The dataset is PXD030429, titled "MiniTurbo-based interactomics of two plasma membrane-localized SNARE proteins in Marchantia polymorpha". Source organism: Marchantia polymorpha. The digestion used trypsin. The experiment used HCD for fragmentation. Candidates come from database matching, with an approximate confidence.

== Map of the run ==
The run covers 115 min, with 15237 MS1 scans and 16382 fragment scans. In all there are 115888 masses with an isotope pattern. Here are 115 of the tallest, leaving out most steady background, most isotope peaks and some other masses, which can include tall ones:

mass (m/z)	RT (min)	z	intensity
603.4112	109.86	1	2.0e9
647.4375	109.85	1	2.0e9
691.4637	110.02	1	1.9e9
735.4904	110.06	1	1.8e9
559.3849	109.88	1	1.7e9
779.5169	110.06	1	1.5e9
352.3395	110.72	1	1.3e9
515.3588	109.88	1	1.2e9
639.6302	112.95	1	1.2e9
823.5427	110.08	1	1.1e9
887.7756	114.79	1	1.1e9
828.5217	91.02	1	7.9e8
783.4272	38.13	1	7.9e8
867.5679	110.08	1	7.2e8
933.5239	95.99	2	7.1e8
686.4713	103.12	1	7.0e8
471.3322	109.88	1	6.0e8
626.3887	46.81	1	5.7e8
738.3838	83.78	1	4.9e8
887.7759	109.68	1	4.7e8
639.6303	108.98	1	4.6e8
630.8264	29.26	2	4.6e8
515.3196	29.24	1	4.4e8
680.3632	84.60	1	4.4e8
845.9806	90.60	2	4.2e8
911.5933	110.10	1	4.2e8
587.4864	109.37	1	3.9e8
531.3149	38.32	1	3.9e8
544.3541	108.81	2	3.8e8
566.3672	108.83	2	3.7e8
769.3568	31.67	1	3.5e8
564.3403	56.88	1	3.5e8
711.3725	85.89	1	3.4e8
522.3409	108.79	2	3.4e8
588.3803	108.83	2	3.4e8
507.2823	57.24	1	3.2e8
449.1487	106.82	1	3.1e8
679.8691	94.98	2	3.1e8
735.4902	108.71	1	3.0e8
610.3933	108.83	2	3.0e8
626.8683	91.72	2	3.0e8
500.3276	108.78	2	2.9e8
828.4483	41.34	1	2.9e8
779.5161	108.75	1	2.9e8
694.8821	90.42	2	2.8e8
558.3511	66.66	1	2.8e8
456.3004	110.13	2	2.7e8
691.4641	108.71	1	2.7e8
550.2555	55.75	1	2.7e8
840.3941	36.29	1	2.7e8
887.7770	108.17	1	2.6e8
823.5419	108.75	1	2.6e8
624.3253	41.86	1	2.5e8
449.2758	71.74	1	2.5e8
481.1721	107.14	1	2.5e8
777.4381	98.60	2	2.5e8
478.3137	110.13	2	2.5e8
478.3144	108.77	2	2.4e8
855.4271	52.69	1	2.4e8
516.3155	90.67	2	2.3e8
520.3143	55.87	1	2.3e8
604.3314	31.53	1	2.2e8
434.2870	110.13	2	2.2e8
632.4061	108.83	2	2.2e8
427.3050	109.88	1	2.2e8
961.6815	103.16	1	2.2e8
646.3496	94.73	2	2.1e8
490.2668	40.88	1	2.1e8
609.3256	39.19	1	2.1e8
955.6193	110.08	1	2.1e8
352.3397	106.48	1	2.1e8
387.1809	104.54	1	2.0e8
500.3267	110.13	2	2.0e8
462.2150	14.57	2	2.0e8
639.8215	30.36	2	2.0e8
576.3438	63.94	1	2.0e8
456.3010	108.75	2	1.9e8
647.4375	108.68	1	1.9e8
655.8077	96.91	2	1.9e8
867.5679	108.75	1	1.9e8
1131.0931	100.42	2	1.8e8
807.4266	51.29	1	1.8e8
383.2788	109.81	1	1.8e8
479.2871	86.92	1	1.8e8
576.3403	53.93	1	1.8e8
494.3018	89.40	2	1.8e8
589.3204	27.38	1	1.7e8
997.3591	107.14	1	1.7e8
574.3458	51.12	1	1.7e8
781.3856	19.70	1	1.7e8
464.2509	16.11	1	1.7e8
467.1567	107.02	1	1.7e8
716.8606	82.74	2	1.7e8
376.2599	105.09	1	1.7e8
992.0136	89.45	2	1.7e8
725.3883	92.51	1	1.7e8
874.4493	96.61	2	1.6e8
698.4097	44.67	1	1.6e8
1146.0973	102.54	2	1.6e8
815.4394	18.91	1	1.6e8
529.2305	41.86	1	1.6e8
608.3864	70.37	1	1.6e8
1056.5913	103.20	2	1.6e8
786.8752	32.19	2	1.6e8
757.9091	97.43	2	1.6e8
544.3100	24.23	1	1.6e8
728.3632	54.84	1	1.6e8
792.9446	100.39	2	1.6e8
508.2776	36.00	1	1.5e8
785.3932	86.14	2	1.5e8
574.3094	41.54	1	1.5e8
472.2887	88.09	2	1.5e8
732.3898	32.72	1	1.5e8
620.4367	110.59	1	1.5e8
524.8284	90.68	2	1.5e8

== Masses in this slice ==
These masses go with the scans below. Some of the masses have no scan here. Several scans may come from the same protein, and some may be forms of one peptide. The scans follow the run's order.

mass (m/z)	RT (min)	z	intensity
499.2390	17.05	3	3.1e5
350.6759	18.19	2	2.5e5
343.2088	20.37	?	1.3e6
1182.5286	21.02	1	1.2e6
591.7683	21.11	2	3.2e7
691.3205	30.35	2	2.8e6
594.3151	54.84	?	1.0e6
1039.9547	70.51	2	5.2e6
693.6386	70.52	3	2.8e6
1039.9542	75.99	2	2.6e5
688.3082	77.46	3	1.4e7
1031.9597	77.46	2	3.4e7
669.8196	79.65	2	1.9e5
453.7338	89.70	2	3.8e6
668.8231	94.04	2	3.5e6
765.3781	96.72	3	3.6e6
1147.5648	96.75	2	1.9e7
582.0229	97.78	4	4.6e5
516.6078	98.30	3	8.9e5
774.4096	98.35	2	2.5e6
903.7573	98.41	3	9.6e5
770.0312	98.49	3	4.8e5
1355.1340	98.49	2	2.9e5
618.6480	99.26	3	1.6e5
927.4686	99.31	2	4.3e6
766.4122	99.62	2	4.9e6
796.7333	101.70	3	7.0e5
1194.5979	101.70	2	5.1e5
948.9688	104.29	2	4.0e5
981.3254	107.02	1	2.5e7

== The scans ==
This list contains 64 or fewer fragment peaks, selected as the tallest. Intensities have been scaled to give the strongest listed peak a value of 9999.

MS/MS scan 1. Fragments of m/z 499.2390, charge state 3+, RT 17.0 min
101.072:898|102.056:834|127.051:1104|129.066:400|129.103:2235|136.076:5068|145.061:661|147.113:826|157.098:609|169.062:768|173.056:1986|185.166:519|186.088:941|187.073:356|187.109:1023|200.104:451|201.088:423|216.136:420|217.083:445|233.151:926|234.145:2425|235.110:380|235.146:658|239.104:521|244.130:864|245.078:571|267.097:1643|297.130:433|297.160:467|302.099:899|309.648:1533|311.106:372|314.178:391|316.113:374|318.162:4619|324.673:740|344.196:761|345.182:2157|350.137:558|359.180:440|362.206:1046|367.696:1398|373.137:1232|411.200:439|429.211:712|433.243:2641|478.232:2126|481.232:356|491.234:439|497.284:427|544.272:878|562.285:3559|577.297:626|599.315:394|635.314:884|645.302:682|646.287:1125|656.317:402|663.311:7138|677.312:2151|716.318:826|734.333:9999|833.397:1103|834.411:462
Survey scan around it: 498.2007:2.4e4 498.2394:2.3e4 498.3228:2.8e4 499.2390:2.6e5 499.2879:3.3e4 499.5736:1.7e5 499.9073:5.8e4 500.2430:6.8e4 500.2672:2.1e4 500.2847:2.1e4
Proposed peptides:
1. GQKDAYVGDEAQSK, 99%
From: Actin (AXG93_763s1210, A0A176WPQ5)
Matched peaks: imm(Q) 101.072; imm(E) 102.056; y1-H2O 129.103; imm(Y) 136.076; int. GD-CO 145.061; y1 147.113; int. VG 157.098; b2-NH3 169.062; int. GD 173.056; b2 186.088; int. DA 187.073; int. AQ 200.104; int. EA 201.088; y2-H2O 216.136; int. DE-CO 217.083; y2 234.145; int. AY 235.110; int. KD 244.130; int. DE 245.078; b3-NH3 297.160; int. GDE 302.099; int. DEA 316.113; y3-H2O 344.196; int. DAY 350.137; y3 362.206; int. GDEA 373.137; b4-H2O 411.200; b4 429.211; y4 433.243; int. KDAY 478.232; y5-H2O 544.272; y5 562.285; a6 635.314; b6-H2O 645.302; b6-NH3 646.287; b6 663.311; y6 677.312; y7-H2O 716.318; y7 734.333; y8 833.397

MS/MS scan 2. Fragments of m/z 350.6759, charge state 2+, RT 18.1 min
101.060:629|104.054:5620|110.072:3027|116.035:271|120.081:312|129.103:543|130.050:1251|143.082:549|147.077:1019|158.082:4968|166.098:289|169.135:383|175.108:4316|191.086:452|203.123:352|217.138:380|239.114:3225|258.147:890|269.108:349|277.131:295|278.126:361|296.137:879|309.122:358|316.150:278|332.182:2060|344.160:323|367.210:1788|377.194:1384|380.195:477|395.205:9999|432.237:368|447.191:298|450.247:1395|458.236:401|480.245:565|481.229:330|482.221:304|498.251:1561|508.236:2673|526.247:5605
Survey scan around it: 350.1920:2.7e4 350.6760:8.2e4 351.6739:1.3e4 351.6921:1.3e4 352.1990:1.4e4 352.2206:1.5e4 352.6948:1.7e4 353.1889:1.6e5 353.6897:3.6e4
Proposed peptides:
1. HTGVMVG, 85%
From: Actin (AXG93_763s1210, A0A176WPQ5)
Matched peaks: imm(M) 104.054; imm(H) 110.072; y2 175.108; b2 239.114; int. TGV 258.147; b3-H2O 278.126; b3 296.137; a4 367.210; b4-H2O 377.194; b4 395.205; a5 498.251; b5-H2O 508.236; b5 526.247

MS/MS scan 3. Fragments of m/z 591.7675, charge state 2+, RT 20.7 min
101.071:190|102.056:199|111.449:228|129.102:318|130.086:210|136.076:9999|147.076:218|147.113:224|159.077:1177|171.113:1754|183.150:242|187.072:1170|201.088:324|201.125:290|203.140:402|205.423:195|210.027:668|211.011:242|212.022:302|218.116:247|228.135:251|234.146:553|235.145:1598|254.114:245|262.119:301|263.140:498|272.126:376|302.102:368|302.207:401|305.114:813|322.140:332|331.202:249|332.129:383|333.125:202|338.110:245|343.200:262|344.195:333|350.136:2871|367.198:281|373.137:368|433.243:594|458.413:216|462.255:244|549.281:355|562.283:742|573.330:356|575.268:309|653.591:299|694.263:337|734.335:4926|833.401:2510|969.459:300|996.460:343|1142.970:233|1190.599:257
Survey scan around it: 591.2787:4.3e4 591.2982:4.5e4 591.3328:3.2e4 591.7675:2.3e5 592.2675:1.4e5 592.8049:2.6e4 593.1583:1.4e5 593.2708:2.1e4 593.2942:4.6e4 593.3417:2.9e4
Relative to scan 1, this peptide measures about 313.17 Da lighter. Shared peaks include scan 1's y1, y2, y4, y5, y7 and y8. Moved by the same mass: that scan's b6 to 350.136 (b3 here).
Proposed peptides:
1. DAYVGDEAQSK, 99%
From: Actin (AXG93_763s1210, A0A176WPQ5)
Matched peaks: imm(Q) 101.071; imm(E) 102.056; y1-H2O 129.102; y1-NH3 130.086; imm(Y) 136.076; y1 147.113; a2 159.077; b2 187.072; int. EA 201.088; y2 234.146; int. YV-CO 235.145; int. YV 263.140; int. VGD 272.126; int. GDE 302.102; a3 322.140; b3-H2O 332.129; y3-H2O 344.195; b3 350.136; int. GDEA 373.137; y4 433.243; y5 562.283; y7 734.335; y8 833.401; y9 996.460

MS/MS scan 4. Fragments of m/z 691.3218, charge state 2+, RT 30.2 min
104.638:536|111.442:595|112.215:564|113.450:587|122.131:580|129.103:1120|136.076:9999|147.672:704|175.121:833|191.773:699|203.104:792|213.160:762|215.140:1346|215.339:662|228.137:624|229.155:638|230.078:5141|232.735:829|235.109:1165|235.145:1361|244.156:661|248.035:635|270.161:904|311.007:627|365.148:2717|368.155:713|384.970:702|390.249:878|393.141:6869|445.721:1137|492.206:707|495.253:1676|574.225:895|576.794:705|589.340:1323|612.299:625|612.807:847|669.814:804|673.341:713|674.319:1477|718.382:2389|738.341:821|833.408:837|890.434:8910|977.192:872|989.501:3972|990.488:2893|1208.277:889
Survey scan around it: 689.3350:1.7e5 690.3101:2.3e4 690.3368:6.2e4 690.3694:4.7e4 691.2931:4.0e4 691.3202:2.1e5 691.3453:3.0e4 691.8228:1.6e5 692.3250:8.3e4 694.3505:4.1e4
Proposed peptides:
1. [+43.0058]-DAYVGDEAQSKR, 85%
From: Actin (AXG93_763s1210, A0A176WPQ5)
Matched peaks: imm(Y) 136.076; y1 175.121; b2 230.078; int. AY 235.109; a3 365.148; y3 390.249; b3 393.141; y8++ 445.721; b4 492.206; y9++ 495.253; y10++ 576.794; y5 589.340; y11++ 612.299; y6 718.382; y7 833.408; y8 890.434; y9 989.501

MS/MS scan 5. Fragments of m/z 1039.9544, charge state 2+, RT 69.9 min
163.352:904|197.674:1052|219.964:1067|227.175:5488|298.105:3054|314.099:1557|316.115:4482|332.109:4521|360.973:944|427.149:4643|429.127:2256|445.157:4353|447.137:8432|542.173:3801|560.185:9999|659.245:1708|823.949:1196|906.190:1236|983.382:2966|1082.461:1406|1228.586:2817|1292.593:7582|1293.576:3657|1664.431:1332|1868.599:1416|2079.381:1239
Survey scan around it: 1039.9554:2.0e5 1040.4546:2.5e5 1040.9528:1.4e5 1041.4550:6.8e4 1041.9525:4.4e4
Proposed peptides:
1. [+42.0106]-ADSEDVQPLVC[+57.0215]DNGSGM[+15.9949]VK, 90%
From: Actin (AXG93_763s1210, A0A176WPQ5)
Matched peaks: b3-H2O 298.105; int. DSE-H2O 314.099; b3 316.115; int. DSE 332.109; b4-H2O 427.149; b4 445.157; int. DSED 447.137; b5-H2O 542.173; b5 560.185; b6 659.245; y9 983.382; y10 1082.461; y12 1292.593

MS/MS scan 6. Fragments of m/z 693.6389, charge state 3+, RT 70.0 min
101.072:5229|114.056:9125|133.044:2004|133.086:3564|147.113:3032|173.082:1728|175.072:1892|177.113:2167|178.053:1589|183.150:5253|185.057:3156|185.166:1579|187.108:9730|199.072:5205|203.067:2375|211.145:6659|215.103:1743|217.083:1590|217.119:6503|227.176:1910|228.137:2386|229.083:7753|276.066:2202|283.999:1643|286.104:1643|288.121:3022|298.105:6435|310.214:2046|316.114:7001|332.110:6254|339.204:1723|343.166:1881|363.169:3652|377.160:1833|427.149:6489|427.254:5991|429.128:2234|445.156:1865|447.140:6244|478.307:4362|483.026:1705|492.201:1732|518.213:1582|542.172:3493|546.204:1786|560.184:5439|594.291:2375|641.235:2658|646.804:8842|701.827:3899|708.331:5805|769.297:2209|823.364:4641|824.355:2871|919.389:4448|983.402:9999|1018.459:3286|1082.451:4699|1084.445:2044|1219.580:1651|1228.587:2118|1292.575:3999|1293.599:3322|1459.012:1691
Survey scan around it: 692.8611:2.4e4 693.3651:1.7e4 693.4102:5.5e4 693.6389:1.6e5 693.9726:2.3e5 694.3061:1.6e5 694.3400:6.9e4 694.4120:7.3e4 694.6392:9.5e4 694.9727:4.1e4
The same neutral mass as scan 5, at another charge and at about the same time. The peaks in common include that scan's b3, b4, b5, y9 and y10.
Proposed peptides:
1. [+42.0106]-ADSEDVQPLVC[+57.0215]DNGSGM[+15.9949]VK, 99%
From: Actin (AXG93_763s1210, A0A176WPQ5)
Matched peaks: imm(Q) 101.072; b1 114.056; imm(C(cam)) 133.044; y1 147.113; int. DS-CO 175.072; int. PL-CO 183.150; int. DS-H2O 185.057; int. DV-CO 187.108; int. SE-H2O 199.072; int. DS 203.067; int. PL 211.145; int. DV 215.103; int. SE 217.083; int. VQ 228.137; b2 229.083; int. C[+57.0215]D 276.066; a3 288.121; b3-H2O 298.105; int. PLV 310.214; b3 316.114; int. DSE 332.110; int. QPL 339.204; b4-H2O 427.149; b4 445.156; int. DSED 447.140; y9++ 492.201; b5-H2O 542.172; b5 560.184; y6 594.291; b6-H2O 641.235; y12++ 646.804; y13-H2O++ 701.827; y7 708.331; b7-H2O 769.297; y8 823.364; y9-CH4SO 919.389; y9 983.402; y10-CH4SO 1018.459; y10 1082.451

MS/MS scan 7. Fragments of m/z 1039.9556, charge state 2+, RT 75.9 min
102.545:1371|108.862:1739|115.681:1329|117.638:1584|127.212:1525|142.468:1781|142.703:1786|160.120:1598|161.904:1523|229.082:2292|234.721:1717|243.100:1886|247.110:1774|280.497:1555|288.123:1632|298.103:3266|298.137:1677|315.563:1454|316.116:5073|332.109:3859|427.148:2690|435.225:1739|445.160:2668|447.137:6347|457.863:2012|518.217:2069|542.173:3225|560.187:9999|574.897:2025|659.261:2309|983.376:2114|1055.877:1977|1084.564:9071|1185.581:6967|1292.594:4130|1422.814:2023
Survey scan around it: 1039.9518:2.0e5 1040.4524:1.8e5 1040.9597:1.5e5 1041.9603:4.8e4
Same neutral mass as scan 6, at another charge, but 6 min later. Recurring here: scan 6's b2, b3, b4 and b5.
Proposed peptides:
1. [+42.0106]-ADSEDVQPLVC[+57.0215]DNGSGM[+15.9949]VK, 90%
From: Actin (AXG93_763s1210, A0A176WPQ5)
Matched peaks: b2 229.082; a3 288.123; b3-H2O 298.103; b3 316.116; int. DSE 332.109; b4-H2O 427.148; b4 445.160; int. DSED 447.137; b5-H2O 542.173; b5 560.187; b6 659.261; y9 983.376; y12 1292.594

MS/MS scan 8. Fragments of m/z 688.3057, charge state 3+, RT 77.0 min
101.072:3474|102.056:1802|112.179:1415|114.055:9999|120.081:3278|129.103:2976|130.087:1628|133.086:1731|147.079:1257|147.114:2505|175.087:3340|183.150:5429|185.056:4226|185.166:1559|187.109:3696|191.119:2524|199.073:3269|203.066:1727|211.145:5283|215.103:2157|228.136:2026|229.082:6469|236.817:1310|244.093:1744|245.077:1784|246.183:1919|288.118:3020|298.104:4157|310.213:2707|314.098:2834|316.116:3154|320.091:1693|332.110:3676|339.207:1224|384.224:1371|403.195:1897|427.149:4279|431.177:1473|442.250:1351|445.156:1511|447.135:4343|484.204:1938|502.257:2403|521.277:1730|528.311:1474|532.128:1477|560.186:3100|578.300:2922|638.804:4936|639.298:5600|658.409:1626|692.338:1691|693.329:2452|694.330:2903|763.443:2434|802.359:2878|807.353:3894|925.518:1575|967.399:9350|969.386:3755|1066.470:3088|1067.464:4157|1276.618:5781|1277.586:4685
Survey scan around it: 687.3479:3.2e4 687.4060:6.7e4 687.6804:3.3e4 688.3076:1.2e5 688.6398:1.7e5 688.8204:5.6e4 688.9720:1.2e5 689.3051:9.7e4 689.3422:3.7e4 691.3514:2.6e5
Against scan 5, this peptide measures about 16.00 Da lighter. Recurring here: scan 5's b3, b4 and b5. Shifted by that mass: that scan's y9 to 967.399, y10 to 1066.470, y12 to 1276.618.
Proposed peptides:
1. [+42.0106]-ADSEDVQPLVC[+57.0215]DNGSGMVK, 99%
From: Actin (AXG93_763s1210, A0A176WPQ5)
Matched peaks: imm(Q) 101.072; imm(E) 102.056; b1 114.055; y1-H2O 129.103; y1-NH3 130.087; y1 147.114; int. PL-CO 183.150; int. DS-H2O 185.056; int. DV-CO 187.109; int. DS 203.066; int. PL 211.145; int. DV 215.103; int. VQ 228.136; b2 229.082; int. ED 245.077; y2 246.183; a3 288.118; b3-H2O 298.104; int. PLV 310.213; int. DSE-H2O 314.098; b3 316.116; int. DSE 332.110; int. QPL 339.207; b4-H2O 427.149; int. SEDV 431.177; b4 445.156; int. DSED 447.135; y9++ 484.204; y5 521.277; b5 560.186; y6 578.300; y12++ 638.804; y7 692.338; y13-NH3++ 694.330; y9 967.399; y10 1066.470; y12 1276.618

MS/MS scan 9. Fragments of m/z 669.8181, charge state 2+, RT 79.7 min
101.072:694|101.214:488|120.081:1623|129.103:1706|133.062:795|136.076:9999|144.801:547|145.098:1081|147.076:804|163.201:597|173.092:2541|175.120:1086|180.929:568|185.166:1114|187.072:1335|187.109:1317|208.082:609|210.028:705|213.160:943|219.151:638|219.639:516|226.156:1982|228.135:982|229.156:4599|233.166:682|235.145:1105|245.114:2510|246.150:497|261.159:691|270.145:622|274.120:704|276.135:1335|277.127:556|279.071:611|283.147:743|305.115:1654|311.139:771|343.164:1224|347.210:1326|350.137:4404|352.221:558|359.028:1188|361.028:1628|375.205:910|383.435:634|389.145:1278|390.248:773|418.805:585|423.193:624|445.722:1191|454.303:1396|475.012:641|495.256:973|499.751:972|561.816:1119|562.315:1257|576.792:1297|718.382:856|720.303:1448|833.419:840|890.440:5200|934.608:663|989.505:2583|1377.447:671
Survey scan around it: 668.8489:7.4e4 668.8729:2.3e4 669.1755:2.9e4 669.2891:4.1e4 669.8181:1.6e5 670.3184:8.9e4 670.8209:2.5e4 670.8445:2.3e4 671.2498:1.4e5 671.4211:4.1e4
Against scan 4, the neutral mass is about 43.01 Da lighter. Recurring here: scan 4's y3, y6, y7, y8, y8++, y9, y9++ and y10++. Shifted by that mass: that scan's b2 to 187.072, b3 to 350.137.
Proposed peptides:
1. DAYVGDEAQSKR, 99%
From: Actin (AXG93_763s1210, A0A176WPQ5)
Matched peaks: imm(Q) 101.072; imm(Y) 136.076; y1 175.120; b2 187.072; b3 350.137; y3 390.248; y8++ 445.722; y9++ 495.256; y10++ 576.792; y6 718.382; y7 833.419; y8 890.440; y9 989.505

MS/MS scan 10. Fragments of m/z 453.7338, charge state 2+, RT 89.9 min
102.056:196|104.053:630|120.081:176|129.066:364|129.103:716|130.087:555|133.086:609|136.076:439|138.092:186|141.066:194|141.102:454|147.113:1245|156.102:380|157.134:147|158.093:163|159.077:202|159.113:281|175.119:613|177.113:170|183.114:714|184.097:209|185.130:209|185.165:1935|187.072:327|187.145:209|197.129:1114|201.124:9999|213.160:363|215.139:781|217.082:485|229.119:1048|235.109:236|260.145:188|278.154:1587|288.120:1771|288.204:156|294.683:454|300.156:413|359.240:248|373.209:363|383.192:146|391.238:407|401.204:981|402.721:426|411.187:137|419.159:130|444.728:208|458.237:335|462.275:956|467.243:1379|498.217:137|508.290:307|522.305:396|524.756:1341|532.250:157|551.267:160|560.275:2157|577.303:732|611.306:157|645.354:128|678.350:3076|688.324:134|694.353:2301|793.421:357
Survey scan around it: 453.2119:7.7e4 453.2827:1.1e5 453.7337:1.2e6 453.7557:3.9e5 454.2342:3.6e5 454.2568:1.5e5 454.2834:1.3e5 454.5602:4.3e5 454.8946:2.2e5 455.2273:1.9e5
Proposed peptides:
1. DLTDALMK, 99%
From: Actin (AXG93_763s1210, A0A176WPQ5)
Matched peaks: imm(M) 104.053; y1-H2O 129.103; y1-NH3 130.087; y1 147.113; int. AL-CO 157.134; int. DA-CO 159.077; int. AL 185.130; int. DA 187.072; int. LT-CO 187.145; int. LT-H2O 197.129; a2 201.124; int. LT 215.139; int. TD 217.082; b2 229.119; y2-H2O 260.145; y2 278.154; int. TDA 288.120; int. DAL 300.156; y3 391.238; int. LTDA 401.204; precursor-H2O++ 444.728; y4 462.275; b5-H2O 498.217; y5-NH3 560.275; y5 577.303; b6-H2O 611.306; y6 678.350

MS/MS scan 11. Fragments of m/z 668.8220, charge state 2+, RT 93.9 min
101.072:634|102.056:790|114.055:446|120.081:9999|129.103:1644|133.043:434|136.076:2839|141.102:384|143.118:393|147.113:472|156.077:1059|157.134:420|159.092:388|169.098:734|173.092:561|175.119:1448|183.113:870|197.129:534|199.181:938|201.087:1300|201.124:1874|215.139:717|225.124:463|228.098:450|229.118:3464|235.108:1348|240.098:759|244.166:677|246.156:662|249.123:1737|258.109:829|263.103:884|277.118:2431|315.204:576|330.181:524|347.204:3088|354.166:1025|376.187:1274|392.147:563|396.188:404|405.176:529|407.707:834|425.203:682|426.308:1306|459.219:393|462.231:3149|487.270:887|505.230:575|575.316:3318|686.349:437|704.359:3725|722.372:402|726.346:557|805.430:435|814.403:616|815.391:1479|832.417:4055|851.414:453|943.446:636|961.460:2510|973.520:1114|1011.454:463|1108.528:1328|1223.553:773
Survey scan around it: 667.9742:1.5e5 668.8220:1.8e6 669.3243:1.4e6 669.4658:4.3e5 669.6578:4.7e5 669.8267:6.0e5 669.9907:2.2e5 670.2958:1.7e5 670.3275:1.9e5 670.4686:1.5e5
Proposed peptides:
1. IDFEQELDTAR, 50%
2. LDFEQEIDTAR, 50%
These differ only by I and L, which have the same mass.
From: Actin (AXG93_763s1210, A0A176WPQ5)
Matched peaks for the leading candidate: imm(Q) 101.072; imm(E) 102.056; imm(F) 120.081; int. TA 173.092; y1 175.119; a2 201.124; b2 229.118; int. DF-CO 235.108; int. EQ-H2O 240.098; y2 246.156; int. FE-CO 249.123; int. EQ 258.109; int. DF 263.103; int. FE 277.118; y3-NH3 330.181; y3 347.204; b3 376.187; int. DFE 392.147; int. FEQ 405.176; y7-H2O++ 407.707; y4 462.231; b4 505.230; y5 575.316; y6-H2O 686.349; y6 704.359; y7-H2O 814.403; y7-NH3 815.391; y7 832.417; y8-H2O 943.446; y8 961.460; y9 1108.528; y10 1223.553

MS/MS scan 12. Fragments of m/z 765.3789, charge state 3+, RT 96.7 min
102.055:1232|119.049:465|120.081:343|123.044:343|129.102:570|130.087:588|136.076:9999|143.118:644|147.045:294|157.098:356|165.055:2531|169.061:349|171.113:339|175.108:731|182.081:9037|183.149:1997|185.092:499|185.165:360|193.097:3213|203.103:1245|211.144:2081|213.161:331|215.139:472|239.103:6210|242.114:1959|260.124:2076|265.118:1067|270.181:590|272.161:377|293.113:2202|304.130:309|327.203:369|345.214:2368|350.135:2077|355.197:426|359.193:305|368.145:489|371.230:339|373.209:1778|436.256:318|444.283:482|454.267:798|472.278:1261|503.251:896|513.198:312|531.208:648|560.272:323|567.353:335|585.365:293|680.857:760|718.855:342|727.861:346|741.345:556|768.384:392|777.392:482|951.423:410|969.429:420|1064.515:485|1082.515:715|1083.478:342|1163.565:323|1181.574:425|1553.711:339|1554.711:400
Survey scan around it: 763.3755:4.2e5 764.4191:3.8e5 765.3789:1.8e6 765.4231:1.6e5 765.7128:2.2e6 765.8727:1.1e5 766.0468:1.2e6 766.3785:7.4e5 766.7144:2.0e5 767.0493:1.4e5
Proposed peptides:
1. TTGIVLDSGDGVTHTVPIYEGY, 99%
From: Actin (AXG93_763s1210, A0A176WPQ5)
Matched peaks: imm(E) 102.055; int. GV-CO 129.102; imm(Y) 136.076; int. GI-CO 143.118; int. GV 157.098; int. GI 171.113; a2 175.108; y1 182.081; int. PI-CO 183.149; b2-H2O 185.092; int. IV-CO 185.165; b2 203.103; int. PI 211.144; int. IV 213.161; y2 239.103; b3-H2O 242.114; b3 260.124; int. YE-CO 265.118; int. GIV 270.181; int. TGI 272.161; int. YE 293.113; a4 345.214; y3-H2O 350.135; b4-H2O 355.197; y3 368.145; int. TGIV 371.230; b4 373.209; a5 444.283; b5-H2O 454.267; b5 472.278; int. PIYE 503.251; y4-H2O 513.198; y4 531.208; int. PIYEG 560.272; b6-H2O 567.353; b6 585.365; b15-H2O++ 718.855; b15++ 727.861; y6 741.345; b16-H2O++ 768.384; b16++ 777.392

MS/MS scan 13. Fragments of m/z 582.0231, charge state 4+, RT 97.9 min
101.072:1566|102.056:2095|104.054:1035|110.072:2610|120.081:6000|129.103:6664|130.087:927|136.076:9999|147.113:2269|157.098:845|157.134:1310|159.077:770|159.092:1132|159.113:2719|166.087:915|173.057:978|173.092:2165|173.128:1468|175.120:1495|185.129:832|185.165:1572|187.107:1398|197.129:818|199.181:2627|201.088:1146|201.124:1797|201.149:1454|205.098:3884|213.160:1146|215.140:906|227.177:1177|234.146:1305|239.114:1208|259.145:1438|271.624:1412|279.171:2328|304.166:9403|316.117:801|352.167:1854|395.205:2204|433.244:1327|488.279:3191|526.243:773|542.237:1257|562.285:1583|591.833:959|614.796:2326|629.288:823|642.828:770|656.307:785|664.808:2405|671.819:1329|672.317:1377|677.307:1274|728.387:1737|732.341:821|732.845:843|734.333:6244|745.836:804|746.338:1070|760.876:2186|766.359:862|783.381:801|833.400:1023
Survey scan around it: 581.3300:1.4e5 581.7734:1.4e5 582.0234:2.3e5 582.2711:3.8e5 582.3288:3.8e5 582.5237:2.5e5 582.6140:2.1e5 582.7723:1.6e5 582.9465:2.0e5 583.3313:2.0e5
Proposed peptides:
1. HTGVM[+15.9949]VGMGQKDAYVGDEAQSK at M+1, 80%
2. HTGVMVGM[+15.9949]GQKDAYVGDEAQSK at M+1, 15%
Too few site-determining ions to place the modification firmly.
From: Actin (AXG93_763s1210, A0A176WPQ5)
Matched peaks for the leading candidate: imm(Q) 101.072; imm(E) 102.056; imm(M) 104.054; imm(H) 110.072; y1-H2O 129.103; y1-NH3 130.087; imm(Y) 136.076; y1 147.113; y3-NH3++ 173.092; y2 234.146; b2 239.114; b5++ 271.624; int. DEA 316.117; b4 395.205; y4 433.244; b5 542.237; y5 562.285; b12++ 629.288; b13++ 664.808; y6 677.307; y7 734.333; b14++ 746.338; y8 833.400

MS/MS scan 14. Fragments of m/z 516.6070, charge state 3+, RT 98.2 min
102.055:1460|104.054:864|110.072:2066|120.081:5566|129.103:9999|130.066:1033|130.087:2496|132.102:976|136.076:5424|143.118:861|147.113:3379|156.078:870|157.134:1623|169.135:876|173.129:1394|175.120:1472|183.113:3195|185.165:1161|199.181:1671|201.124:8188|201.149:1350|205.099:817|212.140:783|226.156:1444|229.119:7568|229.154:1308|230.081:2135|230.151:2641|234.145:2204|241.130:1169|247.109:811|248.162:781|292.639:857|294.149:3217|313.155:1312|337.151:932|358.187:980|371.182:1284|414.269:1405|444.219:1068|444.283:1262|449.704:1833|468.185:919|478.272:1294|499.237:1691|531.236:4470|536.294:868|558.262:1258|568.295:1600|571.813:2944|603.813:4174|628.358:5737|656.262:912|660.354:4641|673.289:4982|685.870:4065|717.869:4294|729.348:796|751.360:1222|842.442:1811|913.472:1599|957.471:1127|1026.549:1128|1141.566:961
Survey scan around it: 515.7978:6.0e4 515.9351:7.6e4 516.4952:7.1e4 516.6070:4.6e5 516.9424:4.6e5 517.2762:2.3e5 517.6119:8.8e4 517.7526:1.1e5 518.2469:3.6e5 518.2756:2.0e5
Proposed peptides:
1. LDLAGRDLTDALM[+15.9949]K, 98%
From: Actin (AXG93_763s1210, A0A176WPQ5)
Matched peaks: imm(M) 104.054; y1-H2O 129.103; y1-NH3 130.087; y1 147.113; a2 201.124; b2 229.119; y2-CH4SO 230.151; y2 294.149; y4-CH4SO 414.269; y4 478.272; y10-CH4SO++ 536.294; y10++ 568.295; y11-CH4SO++ 571.813; y11++ 603.813; y12-CH4SO++ 628.358; y12++ 660.354; y13-CH4SO++ 685.870; y13++ 717.869

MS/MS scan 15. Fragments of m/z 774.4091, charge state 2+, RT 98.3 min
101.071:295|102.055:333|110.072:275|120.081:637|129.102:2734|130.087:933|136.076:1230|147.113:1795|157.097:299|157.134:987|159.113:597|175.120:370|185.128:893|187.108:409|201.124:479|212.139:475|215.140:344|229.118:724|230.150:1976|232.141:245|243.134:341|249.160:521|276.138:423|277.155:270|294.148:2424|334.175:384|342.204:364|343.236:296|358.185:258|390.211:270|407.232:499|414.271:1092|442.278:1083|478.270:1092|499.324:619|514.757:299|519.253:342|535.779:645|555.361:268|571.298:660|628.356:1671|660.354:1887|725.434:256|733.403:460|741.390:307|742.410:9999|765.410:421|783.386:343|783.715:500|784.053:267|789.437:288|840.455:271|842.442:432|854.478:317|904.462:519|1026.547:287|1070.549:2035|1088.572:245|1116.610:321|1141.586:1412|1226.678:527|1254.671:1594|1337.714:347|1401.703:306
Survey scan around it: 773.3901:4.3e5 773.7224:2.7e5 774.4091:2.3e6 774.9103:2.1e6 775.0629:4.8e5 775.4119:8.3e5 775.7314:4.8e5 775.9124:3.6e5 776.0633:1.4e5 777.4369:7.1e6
Same neutral mass as scan 14, in a different charge state and at about the same time. Shared peaks include that scan's b2, y1, y2, y4 and y12++.
Proposed peptides:
1. LDLAGRDLTDALM[+15.9949]K, 99%
From: Actin (AXG93_763s1210, A0A176WPQ5)
Matched peaks: y1-H2O 129.102; y1-NH3 130.087; y1 147.113; a2 201.124; b2 229.118; y2-CH4SO 230.150; y2-H2O 276.138; y2 294.148; b3 342.204; y3-CH4SO 343.236; y3-NH3 390.211; y3 407.232; y4-CH4SO 414.271; y4 478.270; b10++ 535.779; b11++ 571.298; y12-CH4SO++ 628.356; y12++ 660.354; b7 741.390; precursor-CH4SO++ 742.410; precursor-H2O++ 765.410; b8 854.478; b10 1070.549; b11 1141.586; a12 1226.678; b12 1254.671; b13-CH4SO 1337.714; b13 1401.703

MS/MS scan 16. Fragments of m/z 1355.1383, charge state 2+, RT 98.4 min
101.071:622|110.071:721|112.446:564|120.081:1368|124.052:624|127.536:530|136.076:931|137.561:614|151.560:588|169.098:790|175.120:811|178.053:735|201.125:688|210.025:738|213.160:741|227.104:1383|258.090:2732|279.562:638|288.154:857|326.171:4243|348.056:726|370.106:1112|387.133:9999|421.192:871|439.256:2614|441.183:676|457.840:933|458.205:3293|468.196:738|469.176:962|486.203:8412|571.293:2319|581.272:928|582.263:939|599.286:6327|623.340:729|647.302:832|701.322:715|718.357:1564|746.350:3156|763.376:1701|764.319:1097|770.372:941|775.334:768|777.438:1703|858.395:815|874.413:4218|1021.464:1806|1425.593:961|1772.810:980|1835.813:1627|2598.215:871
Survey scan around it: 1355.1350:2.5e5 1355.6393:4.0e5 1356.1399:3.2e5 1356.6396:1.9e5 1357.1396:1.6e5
Proposed peptides:
1. C[+57.0215]PEVLFQPSLIGM[+15.9949]EASGIHETTYN, 90%
From: Actin (AXG93_763s1210, A0A176WPQ5)
Matched peaks: imm(Q) 101.071; imm(H) 110.071; imm(F) 120.081; imm(Y) 136.076; int. SL 201.125; int. VL 213.160; int. PE 227.104; b2 258.090; int. PEV 326.171; b3 387.133; int. PEVL 439.256; a4 458.205; b4-H2O 468.196; b4 486.203; a5 571.293; b5-H2O 581.272; b5 599.286; a6 718.357; b6 746.350; y6 764.319; b7 874.413; y9 1021.464; y13 1425.593

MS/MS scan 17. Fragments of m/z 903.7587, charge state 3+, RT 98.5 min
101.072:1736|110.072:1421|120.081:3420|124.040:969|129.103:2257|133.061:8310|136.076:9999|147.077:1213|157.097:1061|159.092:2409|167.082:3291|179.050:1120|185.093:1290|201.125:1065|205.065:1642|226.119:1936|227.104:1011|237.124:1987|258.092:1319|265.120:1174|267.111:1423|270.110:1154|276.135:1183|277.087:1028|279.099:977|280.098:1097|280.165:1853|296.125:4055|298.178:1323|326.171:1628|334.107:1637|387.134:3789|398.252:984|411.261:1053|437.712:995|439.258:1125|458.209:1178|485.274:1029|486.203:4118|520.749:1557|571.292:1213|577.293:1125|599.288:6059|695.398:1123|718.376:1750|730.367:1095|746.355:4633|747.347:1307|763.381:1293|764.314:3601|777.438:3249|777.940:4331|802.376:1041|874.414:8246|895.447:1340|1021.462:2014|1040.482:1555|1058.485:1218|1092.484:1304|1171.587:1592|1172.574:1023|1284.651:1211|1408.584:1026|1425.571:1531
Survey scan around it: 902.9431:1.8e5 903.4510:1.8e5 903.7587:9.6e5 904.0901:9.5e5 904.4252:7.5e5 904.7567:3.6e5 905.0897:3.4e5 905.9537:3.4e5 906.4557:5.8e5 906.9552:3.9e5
The same neutral mass as scan 16, at another charge and at about the same time. The peaks in common include that scan's b2, b3, b4, b5, b6, b7, y6 and y9.
Proposed peptides:
1. C[+57.0215]PEVLFQPSLIGM[+15.9949]EASGIHETTYN, 99%
From: Actin (AXG93_763s1210, A0A176WPQ5)
Matched peaks: imm(Q) 101.072; imm(H) 110.072; imm(F) 120.081; y1 133.061; imm(Y) 136.076; int. PS-CO 157.097; int. PS-H2O 167.082; int. PS 185.093; int. SL 201.125; int. GM[+15.9949] 205.065; int. QP 226.119; int. PE 227.104; int. TY-CO 237.124; b2 258.092; int. TY 265.120; int. HE 267.111; int. FQ 276.135; int. M[+15.9949]E 277.087; y2-NH3 279.099; int. PSL-H2O 280.165; y2 296.125; int. PSL 298.178; int. PEV 326.171; int. GM[+15.9949]E 334.107; b3 387.134; int. PSLI 411.261; int. PEVL 439.258; a4 458.209; b4 486.203; a5 571.292; b5 599.288; b6 746.355; y6 764.314; b7 874.414; y9 1021.462; b9-H2O 1040.482; b9 1058.485; y10 1092.484; b10 1171.587; y13-NH3 1408.584

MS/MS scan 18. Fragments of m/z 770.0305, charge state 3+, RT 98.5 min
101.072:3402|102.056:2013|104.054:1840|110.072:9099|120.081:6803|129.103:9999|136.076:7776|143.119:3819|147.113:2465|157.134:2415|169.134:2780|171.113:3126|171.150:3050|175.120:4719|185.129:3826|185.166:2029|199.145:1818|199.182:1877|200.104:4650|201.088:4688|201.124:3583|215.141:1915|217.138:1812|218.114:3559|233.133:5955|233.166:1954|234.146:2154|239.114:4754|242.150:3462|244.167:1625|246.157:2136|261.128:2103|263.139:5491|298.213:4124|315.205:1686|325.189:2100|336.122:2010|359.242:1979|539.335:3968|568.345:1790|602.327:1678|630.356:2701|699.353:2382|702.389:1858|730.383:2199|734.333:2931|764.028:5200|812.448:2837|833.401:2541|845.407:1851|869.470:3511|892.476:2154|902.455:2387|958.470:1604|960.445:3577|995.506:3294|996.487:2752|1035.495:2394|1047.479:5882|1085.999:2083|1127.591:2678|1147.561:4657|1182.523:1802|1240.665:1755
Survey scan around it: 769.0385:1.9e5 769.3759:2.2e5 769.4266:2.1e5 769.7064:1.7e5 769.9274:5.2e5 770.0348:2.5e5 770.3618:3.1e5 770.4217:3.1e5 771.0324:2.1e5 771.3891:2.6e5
Relative to scan 1, the neutral mass is about 812.37 Da heavier. Recurring here: scan 1's y1, y2, y7 and y8.
Proposed peptides:
1. HTGVMVGMGQKDAYVGDEAQSK, 90%
From: Actin (AXG93_763s1210, A0A176WPQ5)
Matched peaks: imm(Q) 101.072; imm(E) 102.056; imm(M) 104.054; imm(H) 110.072; y1-H2O 129.103; imm(Y) 136.076; y1 147.113; y2 234.146; b2 239.114; y7 734.333; precursor-H2O+++ 764.028; y8 833.401; y20++ 1035.495; y21++ 1085.999; y11 1182.523

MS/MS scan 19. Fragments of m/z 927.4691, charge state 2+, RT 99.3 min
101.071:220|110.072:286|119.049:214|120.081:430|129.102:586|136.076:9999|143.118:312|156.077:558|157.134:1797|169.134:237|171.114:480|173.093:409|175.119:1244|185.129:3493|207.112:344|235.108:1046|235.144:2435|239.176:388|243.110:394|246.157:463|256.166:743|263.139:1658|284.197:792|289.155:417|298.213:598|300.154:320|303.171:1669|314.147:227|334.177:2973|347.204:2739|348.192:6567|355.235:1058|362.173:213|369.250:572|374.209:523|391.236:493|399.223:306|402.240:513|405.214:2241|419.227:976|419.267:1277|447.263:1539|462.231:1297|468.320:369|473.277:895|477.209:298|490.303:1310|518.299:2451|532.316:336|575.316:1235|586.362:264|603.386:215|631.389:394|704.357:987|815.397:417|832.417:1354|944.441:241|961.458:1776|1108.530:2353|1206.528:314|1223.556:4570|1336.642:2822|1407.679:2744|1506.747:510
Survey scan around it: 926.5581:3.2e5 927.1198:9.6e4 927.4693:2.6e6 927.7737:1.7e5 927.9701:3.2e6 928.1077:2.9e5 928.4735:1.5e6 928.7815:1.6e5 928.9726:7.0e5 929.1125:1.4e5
Proposed peptides:
1. LAYVAIDFEQELDTAR, 99%
From: Actin (AXG93_763s1210, A0A176WPQ5)
Matched peaks: imm(Q) 101.071; imm(F) 120.081; imm(Y) 136.076; int. VA-CO 143.118; a2 157.134; int. VA 171.114; int. TA 173.093; y1 175.119; b2 185.129; int. AY-CO 207.112; int. AY 235.108; int. YV-CO 235.144; y2 246.157; int. YV 263.139; int. VAI 284.197; int. AID 300.154; int. AYV 334.177; y3 347.204; b3 348.192; int. VAID 399.223; int. AYVA 405.214; a4 419.267; b4 447.263; y4 462.231; a5 490.303; b5 518.299; y5 575.316; a6 603.386; b6 631.389; y6 704.357; y7-NH3 815.397; y7 832.417; y8-NH3 944.441; y8 961.458; y9 1108.530; y10-NH3 1206.528; y10 1223.556; y11 1336.642; y12 1407.679; y13 1506.747

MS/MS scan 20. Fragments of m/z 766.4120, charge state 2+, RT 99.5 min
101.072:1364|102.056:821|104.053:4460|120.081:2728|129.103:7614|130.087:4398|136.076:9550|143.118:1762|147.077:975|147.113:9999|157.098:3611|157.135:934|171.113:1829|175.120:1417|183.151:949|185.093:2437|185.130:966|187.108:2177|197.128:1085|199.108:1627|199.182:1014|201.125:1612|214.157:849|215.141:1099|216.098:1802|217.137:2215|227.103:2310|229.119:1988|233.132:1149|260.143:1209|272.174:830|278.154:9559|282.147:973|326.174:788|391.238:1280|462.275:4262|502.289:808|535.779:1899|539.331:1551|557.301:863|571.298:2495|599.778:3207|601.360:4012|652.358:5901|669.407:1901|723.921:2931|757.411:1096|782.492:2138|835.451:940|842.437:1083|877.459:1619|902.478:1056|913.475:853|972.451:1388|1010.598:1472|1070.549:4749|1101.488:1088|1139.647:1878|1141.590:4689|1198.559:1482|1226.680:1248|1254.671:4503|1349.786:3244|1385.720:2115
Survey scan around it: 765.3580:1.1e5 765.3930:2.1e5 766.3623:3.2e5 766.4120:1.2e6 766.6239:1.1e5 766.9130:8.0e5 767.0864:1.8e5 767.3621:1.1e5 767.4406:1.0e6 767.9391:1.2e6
Against scan 14, this peptide measures about 15.99 Da lighter. Recurring here: scan 14's b2 and y1. Moved by the same mass, divided by the ion's charge: that scan's y2 to 278.154, y4 to 462.275, y12++ to 652.358.
Proposed peptides:
1. LDLAGRDLTDALMK, 90%
From: Actin (AXG93_763s1210, A0A176WPQ5)
Matched peaks: imm(M) 104.053; y1-H2O 129.103; y1-NH3 130.087; y1 147.113; int. LA-CO 157.135; int. LA 185.130; int. LT-H2O 197.128; a2 201.125; int. LT 215.141; b2 229.119; y2-H2O 260.143; y2 278.154; y3 391.238; y4 462.275; b10++ 535.779; b11++ 571.298; y12++ 652.358; precursor-H2O++ 757.411; b10 1070.549; b11 1141.590; a12 1226.680; b12 1254.671; b13 1385.720

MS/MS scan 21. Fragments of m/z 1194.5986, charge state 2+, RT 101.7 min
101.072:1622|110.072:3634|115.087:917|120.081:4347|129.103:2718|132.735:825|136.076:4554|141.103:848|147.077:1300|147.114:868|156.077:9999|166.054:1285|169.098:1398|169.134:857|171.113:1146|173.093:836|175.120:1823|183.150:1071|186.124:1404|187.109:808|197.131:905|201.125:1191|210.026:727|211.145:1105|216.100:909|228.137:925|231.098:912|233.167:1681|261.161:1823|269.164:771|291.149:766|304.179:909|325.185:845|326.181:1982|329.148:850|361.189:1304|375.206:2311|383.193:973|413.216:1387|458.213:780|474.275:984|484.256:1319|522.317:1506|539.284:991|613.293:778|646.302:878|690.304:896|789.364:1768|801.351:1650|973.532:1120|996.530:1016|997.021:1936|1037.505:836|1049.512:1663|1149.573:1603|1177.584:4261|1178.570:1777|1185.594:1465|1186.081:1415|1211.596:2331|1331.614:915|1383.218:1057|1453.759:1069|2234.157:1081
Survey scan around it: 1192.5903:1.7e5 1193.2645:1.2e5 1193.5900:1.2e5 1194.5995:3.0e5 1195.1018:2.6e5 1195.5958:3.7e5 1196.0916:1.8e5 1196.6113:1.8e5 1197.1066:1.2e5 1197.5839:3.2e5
Proposed peptides:
1. FRC[+57.0215]PEVLFQPSLIGMEASGIH, 99%
From: Actin (AXG93_763s1210, A0A176WPQ5)
Matched peaks: imm(Q) 101.072; imm(H) 110.072; imm(F) 120.081; y1 156.077; int. IG 171.113; int. SL 201.125; int. ASG 216.100; int. LF-CO 233.167; int. LF 261.161; y2 269.164; b2 304.179; y3 326.181; y4 413.216; y5 484.256; y6 613.293; b5 690.304; b6 789.364; y8 801.351; b8 1049.512; b9 1177.584; precursor-H2O++ 1185.594; precursor-NH3++ 1186.081; y12 1211.596

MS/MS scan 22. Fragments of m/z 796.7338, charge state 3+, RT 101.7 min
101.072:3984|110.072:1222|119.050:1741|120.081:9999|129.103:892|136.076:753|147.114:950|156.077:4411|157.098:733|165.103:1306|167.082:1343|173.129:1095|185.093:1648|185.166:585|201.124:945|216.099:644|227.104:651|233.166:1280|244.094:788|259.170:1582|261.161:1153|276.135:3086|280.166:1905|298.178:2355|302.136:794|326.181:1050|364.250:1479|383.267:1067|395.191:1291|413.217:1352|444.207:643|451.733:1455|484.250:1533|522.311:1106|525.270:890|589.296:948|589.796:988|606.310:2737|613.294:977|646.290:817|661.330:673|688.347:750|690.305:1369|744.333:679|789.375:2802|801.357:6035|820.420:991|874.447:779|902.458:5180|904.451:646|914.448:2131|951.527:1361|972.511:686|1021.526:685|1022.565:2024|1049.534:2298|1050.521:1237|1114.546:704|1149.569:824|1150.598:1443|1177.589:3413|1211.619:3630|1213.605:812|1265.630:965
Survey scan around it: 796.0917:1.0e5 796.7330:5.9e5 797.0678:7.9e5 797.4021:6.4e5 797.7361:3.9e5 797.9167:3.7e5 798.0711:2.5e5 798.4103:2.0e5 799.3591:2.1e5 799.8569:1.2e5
Same neutral mass as scan 21, at another charge and at about the same time. Shared peaks include scan 21's b9, y1, y3, y4, y5, y6, y8 and y12.
Proposed peptides:
1. FRC[+57.0215]PEVLFQPSLIGMEASGIH, 99%
From: Actin (AXG93_763s1210, A0A176WPQ5)
Matched peaks: imm(Q) 101.072; imm(H) 110.072; imm(F) 120.081; y1 156.077; int. PS-CO 157.098; int. PS-H2O 167.082; int. SL-CO 173.129; int. PS 185.093; int. SL 201.124; int. ASG 216.099; int. PE 227.104; int. LF-CO 233.166; int. LF 261.161; int. FQ 276.135; int. PSL-H2O 280.166; int. PSL 298.178; y3 326.181; b6++ 395.191; y4 413.217; b7++ 451.733; y5 484.250; b8++ 525.270; b9++ 589.296; b9++ isotope 589.796; y12++ 606.310; y6 613.294; y13-H2O++ 661.330; b5 690.305; y7 744.333; b6 789.375; y8 801.357; b7 902.458; y9 914.448; a8 1021.526; b8 1049.534; y11 1114.546; b9 1177.589; y12 1211.619

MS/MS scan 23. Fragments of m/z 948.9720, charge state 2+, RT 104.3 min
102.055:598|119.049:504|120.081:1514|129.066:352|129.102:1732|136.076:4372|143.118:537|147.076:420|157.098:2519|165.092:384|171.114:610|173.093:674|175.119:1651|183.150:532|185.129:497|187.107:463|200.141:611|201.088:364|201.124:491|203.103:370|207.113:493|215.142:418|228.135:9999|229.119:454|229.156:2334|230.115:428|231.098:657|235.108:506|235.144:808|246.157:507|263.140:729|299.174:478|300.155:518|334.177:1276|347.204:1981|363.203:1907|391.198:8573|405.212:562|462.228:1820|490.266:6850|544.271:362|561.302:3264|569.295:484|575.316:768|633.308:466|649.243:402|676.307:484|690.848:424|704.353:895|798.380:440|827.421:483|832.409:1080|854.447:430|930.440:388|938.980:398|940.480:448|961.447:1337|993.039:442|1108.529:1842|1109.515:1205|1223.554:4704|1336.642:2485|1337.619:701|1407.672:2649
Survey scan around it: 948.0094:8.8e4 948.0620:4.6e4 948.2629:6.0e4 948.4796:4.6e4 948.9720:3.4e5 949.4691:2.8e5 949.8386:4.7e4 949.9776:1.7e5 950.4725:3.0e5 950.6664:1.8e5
Relative to scan 19, the neutral mass is about 43.01 Da heavier. The peaks in common include that scan's y5, y6, y7, y8, y9, y10, y11 and y12. Shifted by that mass: scan 19's b2 to 228.135, b3 to 391.198, b4 to 490.266, b5 to 561.302.
Proposed peptides:
1. [+43.0058]-LAYVAIDFEQELDTAR, 90%
From: Actin (AXG93_763s1210, A0A176WPQ5)
Matched peaks: imm(E) 102.055; imm(F) 120.081; a1 129.102; imm(Y) 136.076; int. VA-CO 143.118; b1 157.098; int. VA 171.114; int. TA 173.093; y1 175.119; int. AI 185.129; a2 200.141; int. ID-CO 201.124; int. AY-CO 207.113; b2 228.135; int. ID 229.119; int. AY 235.108; int. YV-CO 235.144; y2 246.157; int. YV 263.140; int. AID 300.155; int. AYV 334.177; y3 347.204; a3 363.203; b3 391.198; int. AYVA 405.212; y4 462.228; b4 490.266; b5 561.302; y5 575.316; y6 704.353; y7 832.409; y8 961.447; y9 1108.529; y10 1223.554; y11 1336.642; y12 1407.672

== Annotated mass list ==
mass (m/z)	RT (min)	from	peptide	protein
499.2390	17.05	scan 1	GQKDAYVGDEAQSK	Actin (A0A176WPQ5)
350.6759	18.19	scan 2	HTGVMVG	Actin (A0A176WPQ5)
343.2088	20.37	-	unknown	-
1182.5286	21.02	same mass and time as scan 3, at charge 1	DAYVGDEAQSK	Actin (A0A176WPQ5)
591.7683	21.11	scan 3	DAYVGDEAQSK	Actin (A0A176WPQ5)
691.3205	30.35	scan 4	[+43.0058]-DAYVGDEAQSKR	Actin (A0A176WPQ5)
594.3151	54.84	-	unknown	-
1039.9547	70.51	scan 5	[+42.0106]-ADSEDVQPLVC[+57.0215]DNGSGM[+15.9949]VK	Actin (A0A176WPQ5)
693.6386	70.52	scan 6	[+42.0106]-ADSEDVQPLVC[+57.0215]DNGSGM[+15.9949]VK	Actin (A0A176WPQ5)
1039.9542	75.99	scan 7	[+42.0106]-ADSEDVQPLVC[+57.0215]DNGSGM[+15.9949]VK	Actin (A0A176WPQ5)
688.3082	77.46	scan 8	[+42.0106]-ADSEDVQPLVC[+57.0215]DNGSGMVK	Actin (A0A176WPQ5)
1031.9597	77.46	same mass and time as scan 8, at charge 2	[+42.0106]-ADSEDVQPLVC[+57.0215]DNGSGMVK	Actin (A0A176WPQ5)
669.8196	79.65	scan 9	DAYVGDEAQSKR	Actin (A0A176WPQ5)
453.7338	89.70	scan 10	DLTDALMK	Actin (A0A176WPQ5)
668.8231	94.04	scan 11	IDFEQELDTAR (I or L uncertain)	Actin (A0A176WPQ5)
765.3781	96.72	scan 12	TTGIVLDSGDGVTHTVPIYEGY	Actin (A0A176WPQ5)
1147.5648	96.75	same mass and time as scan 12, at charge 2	TTGIVLDSGDGVTHTVPIYEGY	Actin (A0A176WPQ5)
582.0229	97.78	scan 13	HTGVM[+15.9949]VGMGQKDAYVGDEAQSK at M+1 (site uncertain)	Actin (A0A176WPQ5)
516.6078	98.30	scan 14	LDLAGRDLTDALM[+15.9949]K	Actin (A0A176WPQ5)
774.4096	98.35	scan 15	LDLAGRDLTDALM[+15.9949]K	Actin (A0A176WPQ5)
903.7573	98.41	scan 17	C[+57.0215]PEVLFQPSLIGM[+15.9949]EASGIHETTYN	Actin (A0A176WPQ5)
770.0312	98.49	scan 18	HTGVMVGMGQKDAYVGDEAQSK	Actin (A0A176WPQ5)
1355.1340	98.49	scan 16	C[+57.0215]PEVLFQPSLIGM[+15.9949]EASGIHETTYN	Actin (A0A176WPQ5)
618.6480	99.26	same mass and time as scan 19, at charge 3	LAYVAIDFEQELDTAR	Actin (A0A176WPQ5)
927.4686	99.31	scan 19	LAYVAIDFEQELDTAR	Actin (A0A176WPQ5)
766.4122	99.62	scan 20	LDLAGRDLTDALMK	Actin (A0A176WPQ5)
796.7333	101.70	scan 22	FRC[+57.0215]PEVLFQPSLIGMEASGIH	Actin (A0A176WPQ5)
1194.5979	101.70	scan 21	FRC[+57.0215]PEVLFQPSLIGMEASGIH	Actin (A0A176WPQ5)
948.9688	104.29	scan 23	[+43.0058]-LAYVAIDFEQELDTAR	Actin (A0A176WPQ5)
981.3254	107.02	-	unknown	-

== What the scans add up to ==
- Scans 1, 2, 3, 4, 5, 6, 7, 8, 9, 10, 11, 12, 13, 14, 15, 16, 17, 18, 19, 20, 21, 22 and 23: 13 peptides of Actin (AXG93_763s1210, A0A176WPQ5). These scans cover residues 2-20, 42-64, 150-171, 180-193, 218-233 and 257-282 of its 377 residues.